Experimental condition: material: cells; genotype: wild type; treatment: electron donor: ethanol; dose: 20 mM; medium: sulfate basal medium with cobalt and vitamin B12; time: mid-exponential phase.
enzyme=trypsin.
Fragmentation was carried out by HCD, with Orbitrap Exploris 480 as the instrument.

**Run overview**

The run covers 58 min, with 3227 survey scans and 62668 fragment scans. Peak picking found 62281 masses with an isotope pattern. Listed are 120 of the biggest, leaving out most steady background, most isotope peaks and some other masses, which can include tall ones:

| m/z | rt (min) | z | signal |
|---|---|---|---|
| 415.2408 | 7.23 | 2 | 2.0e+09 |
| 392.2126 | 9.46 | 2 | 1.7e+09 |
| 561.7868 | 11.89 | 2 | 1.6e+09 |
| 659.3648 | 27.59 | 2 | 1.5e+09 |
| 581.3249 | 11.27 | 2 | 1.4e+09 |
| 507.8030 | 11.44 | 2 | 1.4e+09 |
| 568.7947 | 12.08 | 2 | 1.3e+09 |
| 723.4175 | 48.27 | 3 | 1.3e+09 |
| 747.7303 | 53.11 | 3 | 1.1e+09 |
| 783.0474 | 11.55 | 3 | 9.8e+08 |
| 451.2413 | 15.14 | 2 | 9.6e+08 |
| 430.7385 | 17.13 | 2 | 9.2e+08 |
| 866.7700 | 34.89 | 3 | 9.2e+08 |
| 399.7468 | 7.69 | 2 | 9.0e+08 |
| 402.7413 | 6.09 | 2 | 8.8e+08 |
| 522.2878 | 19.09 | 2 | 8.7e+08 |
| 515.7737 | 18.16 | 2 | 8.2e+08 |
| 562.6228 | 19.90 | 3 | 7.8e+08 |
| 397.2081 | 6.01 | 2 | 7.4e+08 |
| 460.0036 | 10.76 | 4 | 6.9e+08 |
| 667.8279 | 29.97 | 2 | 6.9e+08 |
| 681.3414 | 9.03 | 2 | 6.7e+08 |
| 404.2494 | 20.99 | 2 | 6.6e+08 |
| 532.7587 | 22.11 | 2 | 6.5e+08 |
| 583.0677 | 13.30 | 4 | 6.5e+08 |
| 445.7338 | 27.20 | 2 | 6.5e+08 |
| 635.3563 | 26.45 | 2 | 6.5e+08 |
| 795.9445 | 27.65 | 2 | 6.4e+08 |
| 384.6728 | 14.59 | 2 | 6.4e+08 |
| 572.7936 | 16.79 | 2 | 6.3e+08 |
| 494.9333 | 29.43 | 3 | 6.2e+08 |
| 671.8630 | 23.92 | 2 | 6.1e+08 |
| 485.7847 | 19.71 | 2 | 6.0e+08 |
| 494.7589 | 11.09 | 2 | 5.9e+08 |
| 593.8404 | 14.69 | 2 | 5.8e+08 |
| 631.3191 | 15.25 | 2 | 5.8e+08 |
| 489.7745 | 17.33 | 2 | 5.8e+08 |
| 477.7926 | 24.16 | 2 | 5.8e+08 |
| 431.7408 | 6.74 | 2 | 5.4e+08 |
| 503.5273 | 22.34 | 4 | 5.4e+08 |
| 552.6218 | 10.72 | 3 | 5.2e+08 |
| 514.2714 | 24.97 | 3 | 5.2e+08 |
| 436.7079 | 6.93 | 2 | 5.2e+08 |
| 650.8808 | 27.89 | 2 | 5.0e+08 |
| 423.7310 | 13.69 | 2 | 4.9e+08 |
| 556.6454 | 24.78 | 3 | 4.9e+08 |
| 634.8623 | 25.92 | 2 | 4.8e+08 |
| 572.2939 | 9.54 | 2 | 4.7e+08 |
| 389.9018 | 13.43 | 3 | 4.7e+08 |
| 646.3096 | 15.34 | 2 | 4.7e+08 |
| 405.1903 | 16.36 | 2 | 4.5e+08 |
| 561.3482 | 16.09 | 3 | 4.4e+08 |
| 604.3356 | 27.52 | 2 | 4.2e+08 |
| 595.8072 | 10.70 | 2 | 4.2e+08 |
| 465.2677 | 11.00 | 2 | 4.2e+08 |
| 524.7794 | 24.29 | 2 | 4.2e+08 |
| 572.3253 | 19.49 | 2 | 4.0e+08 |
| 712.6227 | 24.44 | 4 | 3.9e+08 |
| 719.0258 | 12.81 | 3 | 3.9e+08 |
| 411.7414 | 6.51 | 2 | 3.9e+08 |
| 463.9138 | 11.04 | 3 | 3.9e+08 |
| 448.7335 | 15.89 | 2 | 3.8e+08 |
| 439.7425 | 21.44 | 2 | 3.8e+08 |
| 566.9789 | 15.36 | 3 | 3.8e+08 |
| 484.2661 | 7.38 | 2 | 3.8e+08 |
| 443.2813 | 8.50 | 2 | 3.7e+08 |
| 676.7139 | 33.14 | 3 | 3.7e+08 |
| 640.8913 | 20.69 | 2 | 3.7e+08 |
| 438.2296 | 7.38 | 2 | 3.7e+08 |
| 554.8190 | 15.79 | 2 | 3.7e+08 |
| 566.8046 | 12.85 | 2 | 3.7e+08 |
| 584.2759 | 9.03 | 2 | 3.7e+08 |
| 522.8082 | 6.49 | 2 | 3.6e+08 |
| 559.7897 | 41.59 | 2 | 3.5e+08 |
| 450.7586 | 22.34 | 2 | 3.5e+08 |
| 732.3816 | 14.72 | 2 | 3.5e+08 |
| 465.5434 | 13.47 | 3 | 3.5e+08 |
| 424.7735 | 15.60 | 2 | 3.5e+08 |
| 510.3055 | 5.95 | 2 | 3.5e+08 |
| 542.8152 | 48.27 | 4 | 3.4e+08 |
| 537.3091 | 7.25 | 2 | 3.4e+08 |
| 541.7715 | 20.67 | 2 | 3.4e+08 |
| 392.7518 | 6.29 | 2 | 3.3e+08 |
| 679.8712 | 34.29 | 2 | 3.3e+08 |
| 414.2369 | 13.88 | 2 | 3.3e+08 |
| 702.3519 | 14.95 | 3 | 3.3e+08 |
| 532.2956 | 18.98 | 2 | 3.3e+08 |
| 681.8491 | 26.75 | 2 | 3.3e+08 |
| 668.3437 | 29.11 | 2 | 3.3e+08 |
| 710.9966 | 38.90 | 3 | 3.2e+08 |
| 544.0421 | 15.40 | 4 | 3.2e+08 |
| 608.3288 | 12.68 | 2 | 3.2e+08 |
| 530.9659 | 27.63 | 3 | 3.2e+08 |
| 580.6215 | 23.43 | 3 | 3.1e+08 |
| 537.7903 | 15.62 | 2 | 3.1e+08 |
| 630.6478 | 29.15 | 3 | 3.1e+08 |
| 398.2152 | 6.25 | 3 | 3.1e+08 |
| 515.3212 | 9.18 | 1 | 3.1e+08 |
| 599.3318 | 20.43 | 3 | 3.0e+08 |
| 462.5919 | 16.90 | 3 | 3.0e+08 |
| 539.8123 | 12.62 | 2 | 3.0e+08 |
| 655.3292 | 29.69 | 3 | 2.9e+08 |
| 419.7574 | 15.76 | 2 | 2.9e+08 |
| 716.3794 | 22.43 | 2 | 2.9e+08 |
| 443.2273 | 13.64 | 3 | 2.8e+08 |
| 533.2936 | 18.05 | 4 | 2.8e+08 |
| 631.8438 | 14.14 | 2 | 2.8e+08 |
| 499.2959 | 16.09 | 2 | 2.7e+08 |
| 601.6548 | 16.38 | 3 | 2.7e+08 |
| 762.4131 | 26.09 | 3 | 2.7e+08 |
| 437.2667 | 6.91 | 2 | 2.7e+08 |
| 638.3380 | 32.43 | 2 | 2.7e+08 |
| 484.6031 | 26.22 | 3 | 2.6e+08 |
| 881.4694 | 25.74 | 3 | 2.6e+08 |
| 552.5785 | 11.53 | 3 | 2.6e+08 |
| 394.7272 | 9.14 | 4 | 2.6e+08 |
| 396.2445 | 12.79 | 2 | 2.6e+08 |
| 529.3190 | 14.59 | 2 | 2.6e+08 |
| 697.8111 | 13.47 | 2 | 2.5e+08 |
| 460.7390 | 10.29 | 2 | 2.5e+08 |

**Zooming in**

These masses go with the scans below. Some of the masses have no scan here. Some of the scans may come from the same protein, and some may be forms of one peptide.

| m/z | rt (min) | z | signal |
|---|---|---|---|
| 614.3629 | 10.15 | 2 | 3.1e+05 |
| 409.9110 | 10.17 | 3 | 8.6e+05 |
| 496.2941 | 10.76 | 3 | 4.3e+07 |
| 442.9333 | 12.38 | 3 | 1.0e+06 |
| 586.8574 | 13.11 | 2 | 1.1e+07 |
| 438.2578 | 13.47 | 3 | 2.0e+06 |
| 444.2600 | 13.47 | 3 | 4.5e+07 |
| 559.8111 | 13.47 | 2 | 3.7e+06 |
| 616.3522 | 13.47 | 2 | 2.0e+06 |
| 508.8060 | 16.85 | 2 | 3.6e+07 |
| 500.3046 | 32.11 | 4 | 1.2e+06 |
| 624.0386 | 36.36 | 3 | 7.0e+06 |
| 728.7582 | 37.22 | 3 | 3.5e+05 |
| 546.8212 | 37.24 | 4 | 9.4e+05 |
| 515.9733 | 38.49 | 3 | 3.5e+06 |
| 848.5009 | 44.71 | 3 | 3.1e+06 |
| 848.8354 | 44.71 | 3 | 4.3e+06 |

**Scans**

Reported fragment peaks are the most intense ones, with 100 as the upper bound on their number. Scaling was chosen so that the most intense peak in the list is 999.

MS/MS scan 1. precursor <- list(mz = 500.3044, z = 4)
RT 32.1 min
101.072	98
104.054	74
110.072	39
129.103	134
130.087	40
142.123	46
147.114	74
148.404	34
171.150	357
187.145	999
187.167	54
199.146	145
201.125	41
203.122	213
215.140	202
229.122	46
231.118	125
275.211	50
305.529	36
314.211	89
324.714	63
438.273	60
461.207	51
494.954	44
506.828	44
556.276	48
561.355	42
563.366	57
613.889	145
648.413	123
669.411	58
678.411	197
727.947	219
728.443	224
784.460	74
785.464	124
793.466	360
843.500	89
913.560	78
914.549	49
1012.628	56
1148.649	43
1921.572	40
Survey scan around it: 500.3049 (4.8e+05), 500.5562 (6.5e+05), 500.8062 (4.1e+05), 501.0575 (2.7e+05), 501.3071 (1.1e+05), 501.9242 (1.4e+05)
Top candidate: TIVVMVETLVKHPLYKK
P(correct): 99%
From: Small ribosomal subunit protein uS17 (rpsQ, A0A4P6HP26, Solidesulfovibrio carbinolicus)
Annotation:
104.05	M immonium
110.07	H immonium
129.10	y1-H2O
130.09	y1-NH3
147.11	y1
171.15	VV-CO internal
187.15	a2
199.15	VV internal
201.13	VE-CO internal
203.12	VM-CO internal
215.14	b2
229.12	VE internal
231.12	VM internal
275.21	y2
314.21	b3
324.71	y5++
438.27	y3
461.21	MVET internal
506.83	y8++
563.37	y9++
613.89	y10++
648.41	y5
669.41	y11-H2O++
678.41	y11++
727.95	y12++
728.44	y12++ isotope
784.46	y13-H2O++
785.46	y6
793.47	y13++
913.56	y7
1012.63	y8

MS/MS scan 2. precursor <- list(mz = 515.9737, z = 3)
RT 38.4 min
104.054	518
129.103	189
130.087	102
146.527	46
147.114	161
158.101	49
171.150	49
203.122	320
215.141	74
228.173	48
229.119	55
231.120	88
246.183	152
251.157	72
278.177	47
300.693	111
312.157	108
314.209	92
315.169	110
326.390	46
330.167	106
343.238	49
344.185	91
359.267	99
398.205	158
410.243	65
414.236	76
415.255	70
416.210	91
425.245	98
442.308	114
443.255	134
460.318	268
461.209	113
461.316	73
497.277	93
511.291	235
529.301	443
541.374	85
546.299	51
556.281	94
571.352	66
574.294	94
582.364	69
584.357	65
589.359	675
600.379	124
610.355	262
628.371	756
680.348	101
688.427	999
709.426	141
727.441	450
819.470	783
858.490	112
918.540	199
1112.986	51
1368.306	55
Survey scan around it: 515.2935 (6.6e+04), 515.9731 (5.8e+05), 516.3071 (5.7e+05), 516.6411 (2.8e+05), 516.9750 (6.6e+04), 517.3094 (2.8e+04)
Top candidate: ADKTIVVMVETLVK
P(correct): 99%
From: Small ribosomal subunit protein uS17 (rpsQ, A0A4P6HP26, Solidesulfovibrio carbinolicus)
Annotation:
104.05	M immonium
129.10	y1-H2O
130.09	y1-NH3
147.11	y1
203.12	VM-CO internal
215.14	TI internal
228.17	y2-H2O
229.12	VE internal
231.12	VM internal
246.18	y2
312.16	VET-H2O internal
314.21	TIV internal
315.17	b3
330.17	VET internal
343.24	KTI internal
344.19	ETL internal
359.27	y3
398.21	b4-H2O
410.24	y7++
442.31	y4-H2O
443.26	VETL internal
460.32	y4
461.21	MVET internal
511.29	b5-H2O
529.30	b5
571.35	y5-H2O
589.36	y5
600.38	a6
610.36	b6-H2O
628.37	b6
688.43	y6
709.43	b7-H2O
727.44	b7
819.47	y7
858.49	b8
918.54	y8

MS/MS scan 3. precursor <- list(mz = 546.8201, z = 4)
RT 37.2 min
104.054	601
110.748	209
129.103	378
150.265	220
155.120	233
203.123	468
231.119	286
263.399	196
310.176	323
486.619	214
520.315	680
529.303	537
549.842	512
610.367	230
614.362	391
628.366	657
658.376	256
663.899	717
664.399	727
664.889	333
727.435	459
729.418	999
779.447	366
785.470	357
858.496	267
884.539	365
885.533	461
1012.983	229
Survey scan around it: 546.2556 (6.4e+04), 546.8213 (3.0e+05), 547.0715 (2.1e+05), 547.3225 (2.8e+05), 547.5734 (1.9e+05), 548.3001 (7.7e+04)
Against scan 2, this peptide measures about 638.35 Da heavier. Shared peaks include that scan's b5, b6 and b7. Shifted by that mass, divided by the ion's charge: scan 2's y1 to 785.47 (y6 here), y2 to 884.54 (y7 here), y7++ to 729.42 (y12++ here).
Top candidate: ADKTIVVMVETLVKHPLYK
P(correct): 99%
From: Small ribosomal subunit protein uS17 (rpsQ, A0A4P6HP26, Solidesulfovibrio carbinolicus)
Annotation:
104.05	M immonium
129.10	y1-H2O
203.12	VM-CO internal
231.12	VM internal
310.18	y2
486.62	y12+++
520.32	y4
529.30	b5
549.84	y9++
610.37	b6-H2O
614.36	y10++
628.37	b6
663.90	y11++
664.40	y11++ isotope
727.44	b7
729.42	y12++
785.47	y6
884.54	y7

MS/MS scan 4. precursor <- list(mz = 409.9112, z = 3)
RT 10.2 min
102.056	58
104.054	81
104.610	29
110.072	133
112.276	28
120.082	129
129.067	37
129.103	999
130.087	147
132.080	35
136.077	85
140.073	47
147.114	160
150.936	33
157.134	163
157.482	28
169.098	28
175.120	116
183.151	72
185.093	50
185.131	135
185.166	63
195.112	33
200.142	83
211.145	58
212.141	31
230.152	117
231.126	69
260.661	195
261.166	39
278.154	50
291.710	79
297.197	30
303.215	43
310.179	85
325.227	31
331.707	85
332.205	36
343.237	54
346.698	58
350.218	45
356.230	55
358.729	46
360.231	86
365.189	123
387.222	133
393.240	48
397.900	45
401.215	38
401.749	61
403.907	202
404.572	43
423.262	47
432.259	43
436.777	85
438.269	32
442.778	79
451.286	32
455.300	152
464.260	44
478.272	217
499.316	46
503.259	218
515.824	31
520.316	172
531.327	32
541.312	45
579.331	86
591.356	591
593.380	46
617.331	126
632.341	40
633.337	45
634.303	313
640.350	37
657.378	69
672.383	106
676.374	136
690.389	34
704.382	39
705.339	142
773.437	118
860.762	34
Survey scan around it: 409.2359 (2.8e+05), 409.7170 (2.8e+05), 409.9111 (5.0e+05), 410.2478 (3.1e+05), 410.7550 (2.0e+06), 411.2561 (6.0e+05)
Top candidate: ETLVKHPLYK
P(correct): 99%
From: Small ribosomal subunit protein uS17 (rpsQ, A0A4P6HP26, Solidesulfovibrio carbinolicus)
Annotation:
102.06	a1
110.07	H immonium
129.10	y1-H2O
130.09	y1-NH3
136.08	Y immonium
147.11	y1
260.66	y4++
310.18	y2
393.24	y6++
403.91	parent-H2O+++
423.26	y3
442.78	y7++
499.32	y8++
520.32	y4
541.31	b9++
640.35	y5-NH3
657.38	y5
690.39	b6-H2O

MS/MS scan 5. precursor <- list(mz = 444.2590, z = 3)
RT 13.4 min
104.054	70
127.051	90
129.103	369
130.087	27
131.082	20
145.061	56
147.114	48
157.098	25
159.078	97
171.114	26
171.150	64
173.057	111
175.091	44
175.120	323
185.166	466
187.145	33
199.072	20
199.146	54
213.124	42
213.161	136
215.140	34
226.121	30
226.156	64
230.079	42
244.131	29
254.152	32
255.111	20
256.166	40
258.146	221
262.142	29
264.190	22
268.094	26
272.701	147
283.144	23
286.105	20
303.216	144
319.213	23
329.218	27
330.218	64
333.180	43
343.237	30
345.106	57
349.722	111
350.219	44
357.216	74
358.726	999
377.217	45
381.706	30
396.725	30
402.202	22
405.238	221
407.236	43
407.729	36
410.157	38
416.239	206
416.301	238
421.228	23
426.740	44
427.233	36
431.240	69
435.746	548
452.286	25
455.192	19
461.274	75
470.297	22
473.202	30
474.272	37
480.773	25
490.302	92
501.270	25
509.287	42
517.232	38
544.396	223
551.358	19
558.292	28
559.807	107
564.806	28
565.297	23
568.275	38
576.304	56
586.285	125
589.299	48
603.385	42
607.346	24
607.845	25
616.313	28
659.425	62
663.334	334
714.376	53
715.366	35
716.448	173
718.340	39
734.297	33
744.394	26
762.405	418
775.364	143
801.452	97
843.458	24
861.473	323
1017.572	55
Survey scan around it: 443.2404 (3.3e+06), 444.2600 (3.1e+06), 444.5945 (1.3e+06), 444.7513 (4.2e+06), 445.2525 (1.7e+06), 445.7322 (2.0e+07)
Top candidate: VLTGVVVSDKADK
P(correct): 99%
From: Small ribosomal subunit protein uS17 (rpsQ, A0A4P6HP26, Solidesulfovibrio carbinolicus)
Annotation:
129.10	y1-H2O
130.09	y1-NH3
147.11	y1
185.17	a2
213.16	b2
244.13	y2-H2O
256.17	GVV internal
258.15	TGV internal
262.14	y2
333.18	y3
357.22	TGVV internal
381.71	y7++
402.20	SDKA internal
431.24	y8++
452.29	b5-H2O
461.27	y4
470.30	b5
480.77	y9++
509.29	y10++
551.36	b6-H2O
558.29	y5-H2O
559.81	y11++
576.30	y5
607.35	y12-H2O++
607.85	y12-NH3++
663.33	y6
744.39	y7-H2O
762.41	y7
843.46	y8-H2O
861.47	y8
1017.57	y10

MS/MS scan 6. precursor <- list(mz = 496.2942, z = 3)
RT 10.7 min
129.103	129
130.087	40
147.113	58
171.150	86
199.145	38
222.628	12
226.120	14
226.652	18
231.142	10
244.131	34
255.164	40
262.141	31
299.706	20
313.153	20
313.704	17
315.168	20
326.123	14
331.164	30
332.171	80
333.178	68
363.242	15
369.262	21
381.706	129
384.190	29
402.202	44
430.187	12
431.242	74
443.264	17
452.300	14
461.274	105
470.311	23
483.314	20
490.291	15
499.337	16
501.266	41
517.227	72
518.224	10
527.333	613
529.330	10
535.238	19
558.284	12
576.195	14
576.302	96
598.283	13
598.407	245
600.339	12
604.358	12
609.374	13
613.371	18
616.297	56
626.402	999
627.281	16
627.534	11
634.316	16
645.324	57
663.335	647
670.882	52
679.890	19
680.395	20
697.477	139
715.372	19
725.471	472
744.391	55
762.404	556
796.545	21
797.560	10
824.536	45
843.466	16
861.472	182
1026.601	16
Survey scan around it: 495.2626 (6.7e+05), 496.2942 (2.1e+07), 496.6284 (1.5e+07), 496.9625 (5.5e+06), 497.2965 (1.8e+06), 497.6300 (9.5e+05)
Against scan 5, this peptide measures about 156.11 Da heavier. Recurring here: scan 5's y3, y4, y5, y6, y7, y7++, y8 and y8++. Shifted by that mass: that scan's b2 to 369.26 (b3 here), b5 to 626.40 (b6 here).
Top candidate: RVLTGVVVSDKADK
P(correct): 99%
From: Small ribosomal subunit protein uS17 (rpsQ, A0A4P6HP26, Solidesulfovibrio carbinolicus)
Annotation:
129.10	y1-H2O
130.09	y1-NH3
147.11	y1
171.15	VV-CO internal
199.15	VV internal
222.63	y4-NH3++
226.65	b4-H2O++
231.14	y4++
244.13	y2-H2O
255.16	b5-H2O++
262.14	y2
313.15	SDK-H2O internal
313.70	b6++
315.17	y3-H2O
331.16	SDK internal
332.17	y6++
333.18	y3
363.24	b7++
369.26	b3
381.71	y7++
402.20	SDKA internal
431.24	y8++
443.26	y4-H2O
452.30	b4-H2O
461.27	y4
470.31	b4
490.29	parent-H2O+++
499.34	a5
527.33	b5
576.30	y5
598.41	a6
609.37	b6-NH3
613.37	b12++
626.40	b6
645.32	y6-H2O
663.34	y6
670.88	b13++
697.48	a7
725.47	b7
744.39	y7-H2O
762.40	y7
796.55	a8
824.54	b8
843.47	y8-H2O
861.47	y8
1026.60	b10

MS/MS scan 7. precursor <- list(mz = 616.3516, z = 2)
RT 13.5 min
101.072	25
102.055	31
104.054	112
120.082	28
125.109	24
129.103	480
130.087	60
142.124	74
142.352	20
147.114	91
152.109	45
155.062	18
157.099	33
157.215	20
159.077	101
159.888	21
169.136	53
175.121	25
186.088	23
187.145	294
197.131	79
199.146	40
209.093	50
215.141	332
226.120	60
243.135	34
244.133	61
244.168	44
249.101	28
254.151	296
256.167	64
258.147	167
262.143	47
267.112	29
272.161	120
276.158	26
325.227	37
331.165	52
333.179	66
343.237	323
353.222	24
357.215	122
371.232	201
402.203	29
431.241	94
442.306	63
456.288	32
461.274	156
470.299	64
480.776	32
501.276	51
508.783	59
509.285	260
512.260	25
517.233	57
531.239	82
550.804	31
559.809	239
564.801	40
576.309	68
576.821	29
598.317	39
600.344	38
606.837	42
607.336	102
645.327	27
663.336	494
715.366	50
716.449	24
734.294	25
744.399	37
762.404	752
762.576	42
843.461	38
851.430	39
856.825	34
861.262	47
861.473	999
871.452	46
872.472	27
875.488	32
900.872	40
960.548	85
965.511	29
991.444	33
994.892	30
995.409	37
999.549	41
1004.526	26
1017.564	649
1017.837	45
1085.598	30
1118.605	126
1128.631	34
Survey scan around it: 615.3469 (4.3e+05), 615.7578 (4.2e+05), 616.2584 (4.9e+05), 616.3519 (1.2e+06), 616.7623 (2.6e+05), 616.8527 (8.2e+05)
Relative to scan 5, the neutral mass is about 99.07 Da lighter. The two peak together, so the shorter may have broken off the longer in the ion source. The peaks in common include scan 5's y6, y7, y8, y8++, y9++, y10, y10++ and y11++. Shifted by that mass: scan 5's b5 to 371.23 (b4 here).
Top candidate: LTGVVVSDKADK
P(correct): 99%
From: Small ribosomal subunit protein uS17 (rpsQ, A0A4P6HP26, Solidesulfovibrio carbinolicus)
Annotation:
129.10	y1-H2O
130.09	y1-NH3
147.11	y1
157.10	GV internal
159.08	TG internal
187.15	a2
197.13	b2-H2O
199.15	VV internal
215.14	b2
244.13	y2-H2O
244.17	a3
254.15	b3-H2O
256.17	GVV internal
258.15	TGV internal
262.14	y2
272.16	b3
331.17	SDK internal
333.18	y3
343.24	a4
353.22	b4-H2O
357.22	TGVV internal
371.23	b4
402.20	SDKA internal
431.24	y8++
442.31	a5
461.27	y4
470.30	b5
480.78	y9++
509.29	y10++
550.80	y11-H2O++
559.81	y11++
576.31	y5
645.33	y6-H2O
663.34	y6
744.40	y7-H2O
762.40	y7
843.46	y8-H2O
861.47	y8
960.55	y9
999.55	y10-H2O
1017.56	y10
1085.60	b11
1118.61	y11

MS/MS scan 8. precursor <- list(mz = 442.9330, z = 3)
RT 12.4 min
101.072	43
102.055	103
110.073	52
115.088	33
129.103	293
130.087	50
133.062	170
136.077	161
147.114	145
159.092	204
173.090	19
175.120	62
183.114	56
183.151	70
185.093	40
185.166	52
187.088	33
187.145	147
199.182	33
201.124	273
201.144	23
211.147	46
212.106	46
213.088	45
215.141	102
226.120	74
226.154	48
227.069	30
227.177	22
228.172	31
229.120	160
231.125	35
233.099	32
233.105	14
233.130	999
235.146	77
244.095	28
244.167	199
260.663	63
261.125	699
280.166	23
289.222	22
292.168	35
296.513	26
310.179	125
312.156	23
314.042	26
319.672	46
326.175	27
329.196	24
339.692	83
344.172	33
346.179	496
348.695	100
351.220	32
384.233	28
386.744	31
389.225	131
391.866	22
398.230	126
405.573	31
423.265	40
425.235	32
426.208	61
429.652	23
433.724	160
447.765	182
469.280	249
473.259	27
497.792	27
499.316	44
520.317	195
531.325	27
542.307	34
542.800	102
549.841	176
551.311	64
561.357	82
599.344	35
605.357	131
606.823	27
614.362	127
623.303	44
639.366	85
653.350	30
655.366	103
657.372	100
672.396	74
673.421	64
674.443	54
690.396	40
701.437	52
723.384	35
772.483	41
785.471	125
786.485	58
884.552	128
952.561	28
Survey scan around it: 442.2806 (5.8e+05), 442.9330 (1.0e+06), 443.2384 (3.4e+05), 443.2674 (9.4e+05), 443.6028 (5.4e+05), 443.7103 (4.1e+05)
Against scan 4, this peptide measures about 99.07 Da heavier. Recurring here: that scan's y1, y2, y3, y4, y4++, y5 and y8++.
Top candidate: VETLVKHPLYK
P(correct): 99%
From: Small ribosomal subunit protein uS17 (rpsQ, A0A4P6HP26, Solidesulfovibrio carbinolicus)
Annotation:
102.06	E immonium
110.07	H immonium
129.10	y1-H2O
130.09	y1-NH3
136.08	Y immonium
147.11	y1
201.12	a2
229.12	b2
260.66	y4++
292.17	y2-H2O
310.18	y2
312.16	b3-H2O
329.20	y5++
423.27	y3
499.32	y8++
520.32	y4
549.84	y9++
605.36	y10-H2O++
614.36	y10++
657.37	y5
785.47	y6
884.55	y7

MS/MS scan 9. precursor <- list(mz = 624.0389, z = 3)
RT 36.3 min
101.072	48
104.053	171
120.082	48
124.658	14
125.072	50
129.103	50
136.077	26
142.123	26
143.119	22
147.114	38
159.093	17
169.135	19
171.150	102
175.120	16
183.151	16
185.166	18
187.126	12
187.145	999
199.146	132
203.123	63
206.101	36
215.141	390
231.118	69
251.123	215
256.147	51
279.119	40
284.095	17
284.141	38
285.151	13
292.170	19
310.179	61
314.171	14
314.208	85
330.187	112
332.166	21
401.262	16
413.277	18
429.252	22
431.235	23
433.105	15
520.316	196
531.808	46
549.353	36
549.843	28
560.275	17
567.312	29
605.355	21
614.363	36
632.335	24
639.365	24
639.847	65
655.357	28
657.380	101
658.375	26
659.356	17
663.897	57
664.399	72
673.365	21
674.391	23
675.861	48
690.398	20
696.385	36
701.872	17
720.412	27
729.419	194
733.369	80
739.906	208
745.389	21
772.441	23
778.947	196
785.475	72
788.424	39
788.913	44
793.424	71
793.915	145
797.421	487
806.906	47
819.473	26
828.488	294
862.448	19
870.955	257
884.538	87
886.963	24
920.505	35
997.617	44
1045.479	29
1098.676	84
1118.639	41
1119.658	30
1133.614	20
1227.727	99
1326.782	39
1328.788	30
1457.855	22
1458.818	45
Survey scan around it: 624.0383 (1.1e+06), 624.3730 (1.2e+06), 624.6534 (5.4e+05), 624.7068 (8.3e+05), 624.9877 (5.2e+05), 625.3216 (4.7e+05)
Relative to scan 1, this peptide measures about 128.09 Da lighter. Recurring here: that scan's b2, b3 and y1. Shifted by that mass: that scan's y3 to 310.18 (y2 here), y5 to 520.32 (y4 here), y6 to 657.38 (y5 here), y7 to 785.48 (y6 here), y8 to 884.54 (y7 here).
Top candidate: TIVVMVETLVKHPLYK
P(correct): 99%
From: Small ribosomal subunit protein uS17 (rpsQ, A0A4P6HP26, Solidesulfovibrio carbinolicus)
Annotation:
104.05	M immonium
129.10	y1-H2O
136.08	Y immonium
147.11	y1
171.15	VV-CO internal
187.15	a2
199.15	VV internal
203.12	VM-CO internal
215.14	b2
231.12	VM internal
292.17	y2-H2O
310.18	y2
314.21	b3
330.19	VVM internal
413.28	b4
520.32	y4
549.84	y9++
605.36	y10-H2O++
614.36	y10++
657.38	y5
663.90	y11++
664.40	y11++ isotope
720.41	y12-H2O++
729.42	y12++
772.44	b7
778.95	y13++
785.48	y6
819.47	y14-H2O++
828.49	y14++
884.54	y7
997.62	y8
1098.68	y9
1227.73	y10
1326.78	y11
1457.86	y12

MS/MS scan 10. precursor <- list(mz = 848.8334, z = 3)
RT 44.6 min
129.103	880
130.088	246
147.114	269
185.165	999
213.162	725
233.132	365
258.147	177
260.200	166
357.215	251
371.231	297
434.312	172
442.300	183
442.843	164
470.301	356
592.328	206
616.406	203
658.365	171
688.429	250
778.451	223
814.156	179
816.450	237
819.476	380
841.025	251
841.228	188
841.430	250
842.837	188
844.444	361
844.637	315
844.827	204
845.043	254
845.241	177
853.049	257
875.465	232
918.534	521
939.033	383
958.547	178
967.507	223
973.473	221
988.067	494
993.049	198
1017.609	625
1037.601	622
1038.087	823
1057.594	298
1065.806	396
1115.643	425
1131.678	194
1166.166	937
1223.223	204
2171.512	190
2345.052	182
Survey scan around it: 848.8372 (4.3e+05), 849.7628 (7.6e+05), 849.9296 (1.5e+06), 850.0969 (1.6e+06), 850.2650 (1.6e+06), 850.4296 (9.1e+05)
Top candidate: VLTGVVVSDKADKTIVVMVETLVK picked at isotope +1
P(correct): 90%
From: Small ribosomal subunit protein uS17 (rpsQ, A0A4P6HP26, Solidesulfovibrio carbinolicus)
Annotation:
129.10	y1-H2O
130.09	y1-NH3
147.11	y1
185.17	a2
213.16	b2
258.15	TGV internal
357.22	TGVV internal
371.23	b4
442.30	y4-H2O
470.30	b5
688.43	y6
819.48	y7
842.84	parent-NH3+++
918.53	y8
988.07	y18++
1017.61	y9
1037.60	y19++
1115.64	y21++
1166.17	y22++

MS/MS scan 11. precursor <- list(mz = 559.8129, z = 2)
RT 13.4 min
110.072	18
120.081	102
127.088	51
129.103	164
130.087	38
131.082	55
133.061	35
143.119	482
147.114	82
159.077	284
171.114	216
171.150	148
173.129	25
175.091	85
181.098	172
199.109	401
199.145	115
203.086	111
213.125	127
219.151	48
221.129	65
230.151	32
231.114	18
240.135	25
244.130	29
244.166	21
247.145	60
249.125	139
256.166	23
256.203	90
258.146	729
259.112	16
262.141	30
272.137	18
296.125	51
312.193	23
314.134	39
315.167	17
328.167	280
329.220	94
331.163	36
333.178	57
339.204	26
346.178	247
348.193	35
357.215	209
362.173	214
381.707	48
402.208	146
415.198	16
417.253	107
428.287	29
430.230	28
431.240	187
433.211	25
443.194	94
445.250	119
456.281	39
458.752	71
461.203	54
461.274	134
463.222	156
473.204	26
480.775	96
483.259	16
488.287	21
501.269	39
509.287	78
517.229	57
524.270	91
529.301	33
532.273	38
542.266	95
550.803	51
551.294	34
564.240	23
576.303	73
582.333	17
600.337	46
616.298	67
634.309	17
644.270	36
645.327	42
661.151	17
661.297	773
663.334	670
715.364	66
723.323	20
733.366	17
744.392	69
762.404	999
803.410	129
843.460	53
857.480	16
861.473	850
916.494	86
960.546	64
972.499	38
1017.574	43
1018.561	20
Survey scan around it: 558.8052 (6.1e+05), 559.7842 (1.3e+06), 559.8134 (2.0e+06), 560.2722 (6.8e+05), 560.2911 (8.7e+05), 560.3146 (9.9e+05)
Against scan 7, the neutral mass is about 113.08 Da lighter. The two peak together, so the shorter may have broken off the longer in the ion source. The peaks in common include scan 7's y5, y6, y7, y8, y8++, y9, y9++ and y10++. Moved by the same mass: that scan's b5 to 357.22 (b4 here), b11 to 972.50 (b10 here).
Top candidate: TGVVVSDKADK
P(correct): 99%
From: Small ribosomal subunit protein uS17 (rpsQ, A0A4P6HP26, Solidesulfovibrio carbinolicus)
Annotation:
129.10	y1-H2O
130.09	y1-NH3
131.08	a2
147.11	y1
159.08	b2
171.15	VV-CO internal
199.15	VV internal
230.15	a3
240.14	b3-H2O
244.13	y2-H2O
256.17	GVV internal
258.15	b3
262.14	y2
315.17	y3-H2O
329.22	a4
331.16	SDK internal
333.18	y3
339.20	b4-H2O
357.22	b4
381.71	y7++
428.29	a5
430.23	VSDK internal
431.24	y8++
456.28	b5
461.27	y4
480.78	y9++
509.29	y10++
550.80	parent-H2O++
551.29	parent-NH3++
576.30	y5
645.33	y6-H2O
663.33	y6
744.39	y7-H2O
762.40	y7
843.46	y8-H2O
857.48	b9
861.47	y8
960.55	y9
972.50	b10

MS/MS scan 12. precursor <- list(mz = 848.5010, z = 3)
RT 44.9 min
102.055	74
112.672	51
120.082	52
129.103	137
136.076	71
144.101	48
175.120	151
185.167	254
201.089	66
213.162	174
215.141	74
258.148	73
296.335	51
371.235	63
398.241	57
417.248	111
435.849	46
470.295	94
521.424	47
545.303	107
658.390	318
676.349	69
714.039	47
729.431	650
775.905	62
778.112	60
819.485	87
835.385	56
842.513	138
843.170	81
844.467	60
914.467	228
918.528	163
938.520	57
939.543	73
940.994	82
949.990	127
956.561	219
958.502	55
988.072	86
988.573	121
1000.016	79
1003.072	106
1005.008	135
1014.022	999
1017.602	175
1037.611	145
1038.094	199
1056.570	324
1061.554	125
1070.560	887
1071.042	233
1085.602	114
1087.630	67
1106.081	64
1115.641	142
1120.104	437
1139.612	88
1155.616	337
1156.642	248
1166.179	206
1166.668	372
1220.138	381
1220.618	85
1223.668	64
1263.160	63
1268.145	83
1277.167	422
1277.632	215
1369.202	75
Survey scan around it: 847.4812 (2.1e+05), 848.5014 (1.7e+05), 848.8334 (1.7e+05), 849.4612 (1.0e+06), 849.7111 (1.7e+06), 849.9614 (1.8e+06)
Against scan 5, the neutral mass is about 1212.73 Da heavier. The peaks in common include scan 5's b2 and b5. Moved by the same mass, divided by the ion's charge: that scan's y7++ to 988.07 (y18++ here), y8++ to 1037.61 (y19++ here), y10++ to 1115.64 (y21++ here), y11++ to 1166.18 (y22++ here).
Top candidate: VLTGVVVSDKADKTIVVMVETLVK
P(correct): 90%
From: Small ribosomal subunit protein uS17 (rpsQ, A0A4P6HP26, Solidesulfovibrio carbinolicus)
Annotation:
102.06	E immonium
129.10	y1-H2O
185.17	a2
213.16	b2
371.24	b4
470.30	b5
729.43	y13-NH3++
918.53	y8
938.52	y17++
988.07	y18++
988.57	y18++ isotope
1017.60	y9
1037.61	y19++
1115.64	y21++
1166.18	y22++
Further peaks fit a co-eluting peptide: EFTVEVNEIRRPEIDAQLVAENIALQLER (4+), giving y1 175.12, y3 417.25, y4 545.30, y5 658.39, y7 842.51, y8 956.56, y9 1085.60, y10 1156.64

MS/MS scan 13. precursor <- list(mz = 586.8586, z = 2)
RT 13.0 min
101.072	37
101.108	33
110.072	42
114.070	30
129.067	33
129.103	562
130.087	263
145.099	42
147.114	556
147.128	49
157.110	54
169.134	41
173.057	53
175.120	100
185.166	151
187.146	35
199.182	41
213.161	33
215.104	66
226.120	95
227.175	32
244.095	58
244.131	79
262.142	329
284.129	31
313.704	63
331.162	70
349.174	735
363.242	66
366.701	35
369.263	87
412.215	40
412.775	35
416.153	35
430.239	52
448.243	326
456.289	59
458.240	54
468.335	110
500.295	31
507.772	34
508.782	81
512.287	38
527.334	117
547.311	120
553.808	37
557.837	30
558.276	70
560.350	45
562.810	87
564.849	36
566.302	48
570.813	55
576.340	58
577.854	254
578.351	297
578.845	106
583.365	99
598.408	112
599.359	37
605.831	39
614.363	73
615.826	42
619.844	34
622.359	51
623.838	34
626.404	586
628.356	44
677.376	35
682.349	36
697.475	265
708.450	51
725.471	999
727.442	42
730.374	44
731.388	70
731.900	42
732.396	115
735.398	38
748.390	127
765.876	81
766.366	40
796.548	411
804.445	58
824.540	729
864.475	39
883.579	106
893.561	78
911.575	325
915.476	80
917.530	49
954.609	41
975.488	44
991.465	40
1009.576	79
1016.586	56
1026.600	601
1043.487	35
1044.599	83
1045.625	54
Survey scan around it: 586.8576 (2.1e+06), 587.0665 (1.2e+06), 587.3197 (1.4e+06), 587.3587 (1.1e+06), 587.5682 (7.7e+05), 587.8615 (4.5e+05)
Compared with scan 6, the neutral mass is about 314.16 Da lighter. Recurring here: that scan's b6, b6++, b7, b7++, b8, b10, y1 and y2. Shifted by that mass, divided by the ion's charge: scan 6's b12++ to 456.29 (b9++ here), y6 to 349.17 (y3 here), y7 to 448.24 (y4 here), y8 to 547.31 (y5 here).
Top candidate: RVLTGVVVSDK
P(correct): 99%
From: Small ribosomal subunit protein uS17 (rpsQ, A0A4P6HP26, Solidesulfovibrio carbinolicus)
Annotation:
101.11	K immonium
129.10	y1-H2O
130.09	y1-NH3
147.11	y1
185.17	VL-CO internal
213.16	VL internal
244.13	y2-H2O
262.14	y2
313.70	b6++
331.16	y3-H2O
349.17	y3
363.24	b7++
369.26	b3
412.78	b8++
448.24	y4
456.29	b9++
500.30	y10-NH3++
527.33	b5
547.31	y5
577.85	parent-H2O++
578.35	parent-H2O++ isotope
598.41	a6
626.40	b6
697.48	a7
708.45	b7-NH3
725.47	b7
796.55	a8
804.45	y8
824.54	b8
883.58	a9
893.56	b9-H2O
911.58	b9
917.53	y9
1009.58	b10-NH3
1026.60	b10

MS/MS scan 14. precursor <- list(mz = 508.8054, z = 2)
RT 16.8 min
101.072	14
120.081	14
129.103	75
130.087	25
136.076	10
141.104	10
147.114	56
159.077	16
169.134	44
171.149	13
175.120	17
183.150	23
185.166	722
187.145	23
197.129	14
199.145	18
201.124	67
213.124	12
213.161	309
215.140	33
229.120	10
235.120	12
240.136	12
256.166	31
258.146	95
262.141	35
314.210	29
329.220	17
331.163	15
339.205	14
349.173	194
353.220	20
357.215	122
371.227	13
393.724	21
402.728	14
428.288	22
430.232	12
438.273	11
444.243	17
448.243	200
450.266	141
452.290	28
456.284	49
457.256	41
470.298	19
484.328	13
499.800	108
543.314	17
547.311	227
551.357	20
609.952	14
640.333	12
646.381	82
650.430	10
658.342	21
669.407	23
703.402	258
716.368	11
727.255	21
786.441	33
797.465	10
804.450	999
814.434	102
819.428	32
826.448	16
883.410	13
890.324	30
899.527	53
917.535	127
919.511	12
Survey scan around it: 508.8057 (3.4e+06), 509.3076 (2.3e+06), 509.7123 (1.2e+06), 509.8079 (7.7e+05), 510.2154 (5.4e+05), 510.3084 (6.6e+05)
Against scan 13, this peptide measures about 156.11 Da lighter. Recurring here: scan 13's y1, y2, y3, y4, y5, y8 and y9. Moved by the same mass: scan 13's b3 to 213.16 (b2 here), b5 to 371.23 (b4 here), b6 to 470.30 (b5 here).
Top candidate: VLTGVVVSDK
P(correct): 99%
From: Small ribosomal subunit protein uS17 (rpsQ, A0A4P6HP26, Solidesulfovibrio carbinolicus)
Annotation:
129.10	y1-H2O
130.09	y1-NH3
147.11	y1
159.08	TG internal
171.15	VV-CO internal
185.17	a2
187.15	LT-CO internal
197.13	LT-H2O internal
199.15	VV internal
213.16	b2
215.14	LT internal
240.14	TGV-H2O internal
256.17	GVV internal
258.15	TGV internal
262.14	y2
314.21	b3
331.16	y3-H2O
349.17	y3
353.22	b4-H2O
357.22	TGVV internal
371.23	b4
393.72	y8-H2O++
402.73	y8++
430.23	y4-H2O
448.24	y4
450.27	y9-H2O++
452.29	b5-H2O
470.30	b5
499.80	parent-H2O++
547.31	y5
551.36	b6-H2O
646.38	y6
650.43	b7-H2O
703.40	y7
786.44	y8-H2O
804.45	y8
899.53	y9-H2O
917.54	y9

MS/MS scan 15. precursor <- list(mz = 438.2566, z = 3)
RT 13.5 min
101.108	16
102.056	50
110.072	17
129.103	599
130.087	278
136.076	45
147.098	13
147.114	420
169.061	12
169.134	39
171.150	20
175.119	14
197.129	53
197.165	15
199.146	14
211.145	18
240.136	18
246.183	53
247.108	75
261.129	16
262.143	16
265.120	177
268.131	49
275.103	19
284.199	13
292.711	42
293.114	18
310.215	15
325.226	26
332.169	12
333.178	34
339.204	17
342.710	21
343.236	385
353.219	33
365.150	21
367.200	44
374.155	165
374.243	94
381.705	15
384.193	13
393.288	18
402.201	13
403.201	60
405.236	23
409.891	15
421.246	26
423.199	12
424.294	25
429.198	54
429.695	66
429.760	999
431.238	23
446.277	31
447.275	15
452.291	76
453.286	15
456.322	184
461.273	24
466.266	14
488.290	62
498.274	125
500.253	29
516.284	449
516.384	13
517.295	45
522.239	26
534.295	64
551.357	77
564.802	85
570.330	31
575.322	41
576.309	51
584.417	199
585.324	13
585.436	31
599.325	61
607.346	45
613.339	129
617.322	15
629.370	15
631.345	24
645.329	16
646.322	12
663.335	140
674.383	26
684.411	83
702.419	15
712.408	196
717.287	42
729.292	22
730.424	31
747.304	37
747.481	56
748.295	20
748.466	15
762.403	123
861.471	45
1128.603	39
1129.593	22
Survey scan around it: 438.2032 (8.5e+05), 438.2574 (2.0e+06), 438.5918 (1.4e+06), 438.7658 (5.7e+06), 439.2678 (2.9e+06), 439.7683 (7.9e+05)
Relative to scan 5, the neutral mass is about 18.01 Da lighter. Recurring here: that scan's y2, y3, y4, y6, y7, y7++, y8 and y8++. Moved by the same mass: scan 5's b5 to 452.29.
Top candidate: VLT[Dehydrated]GVVVSDKADK
P(correct): 85%
Other contenders: another sequence or form - 15%
From: Small ribosomal subunit protein uS17 (rpsQ, A0A4P6HP26, Solidesulfovibrio carbinolicus)
Annotation:
101.11	K immonium
129.10	y1-H2O
130.09	y1-NH3
147.11	y1
240.14	T[Dehydrated]GV internal
262.14	y2
325.23	a4
332.17	y6++
333.18	y3
339.20	T[Dehydrated]GVV internal
353.22	b4
381.71	y7++
402.20	SDKA internal
405.24	y12+++
424.29	a5
431.24	y8++
452.29	b5
461.27	y4
551.36	b6
607.35	y12++
645.33	y6-H2O
663.34	y6
762.40	y7
861.47	y8

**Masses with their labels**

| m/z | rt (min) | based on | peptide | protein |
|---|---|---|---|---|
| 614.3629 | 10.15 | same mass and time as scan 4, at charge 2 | ETLVKHPLYK | rpsQ |
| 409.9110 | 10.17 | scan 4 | ETLVKHPLYK | rpsQ |
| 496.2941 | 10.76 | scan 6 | RVLTGVVVSDKADK | rpsQ |
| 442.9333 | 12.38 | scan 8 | VETLVKHPLYK | rpsQ |
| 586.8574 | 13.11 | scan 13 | RVLTGVVVSDK | rpsQ |
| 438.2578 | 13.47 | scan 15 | VLT[Dehydrated]GVVVSDKADK | rpsQ |
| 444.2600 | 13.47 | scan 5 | VLTGVVVSDKADK | rpsQ |
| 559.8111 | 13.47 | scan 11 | TGVVVSDKADK | rpsQ |
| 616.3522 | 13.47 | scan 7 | LTGVVVSDKADK | rpsQ |
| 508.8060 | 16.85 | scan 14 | VLTGVVVSDK | rpsQ |
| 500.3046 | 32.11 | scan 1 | TIVVMVETLVKHPLYKK | rpsQ |
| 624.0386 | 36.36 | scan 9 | TIVVMVETLVKHPLYK | rpsQ |
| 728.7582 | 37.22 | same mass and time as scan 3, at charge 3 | ADKTIVVMVETLVKHPLYK | rpsQ |
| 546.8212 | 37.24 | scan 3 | ADKTIVVMVETLVKHPLYK | rpsQ |
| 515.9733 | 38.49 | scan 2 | ADKTIVVMVETLVK | rpsQ |
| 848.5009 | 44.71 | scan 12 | VLTGVVVSDKADKTIVVMVETLVK | rpsQ |
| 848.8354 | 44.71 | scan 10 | VLTGVVVSDKADKTIVVMVETLVK picked at isotope +1 | rpsQ |

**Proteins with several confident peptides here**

- Scans 1, 2, 3, 4, 5, 6, 7, 8, 9, 10, 11, 12, 13, 14 and 15: 13 peptides of Small ribosomal subunit protein uS17 (rpsQ, A0A4P6HP26, Solidesulfovibrio carbinolicus). These scans cover residues 9-39 of its 86 residues.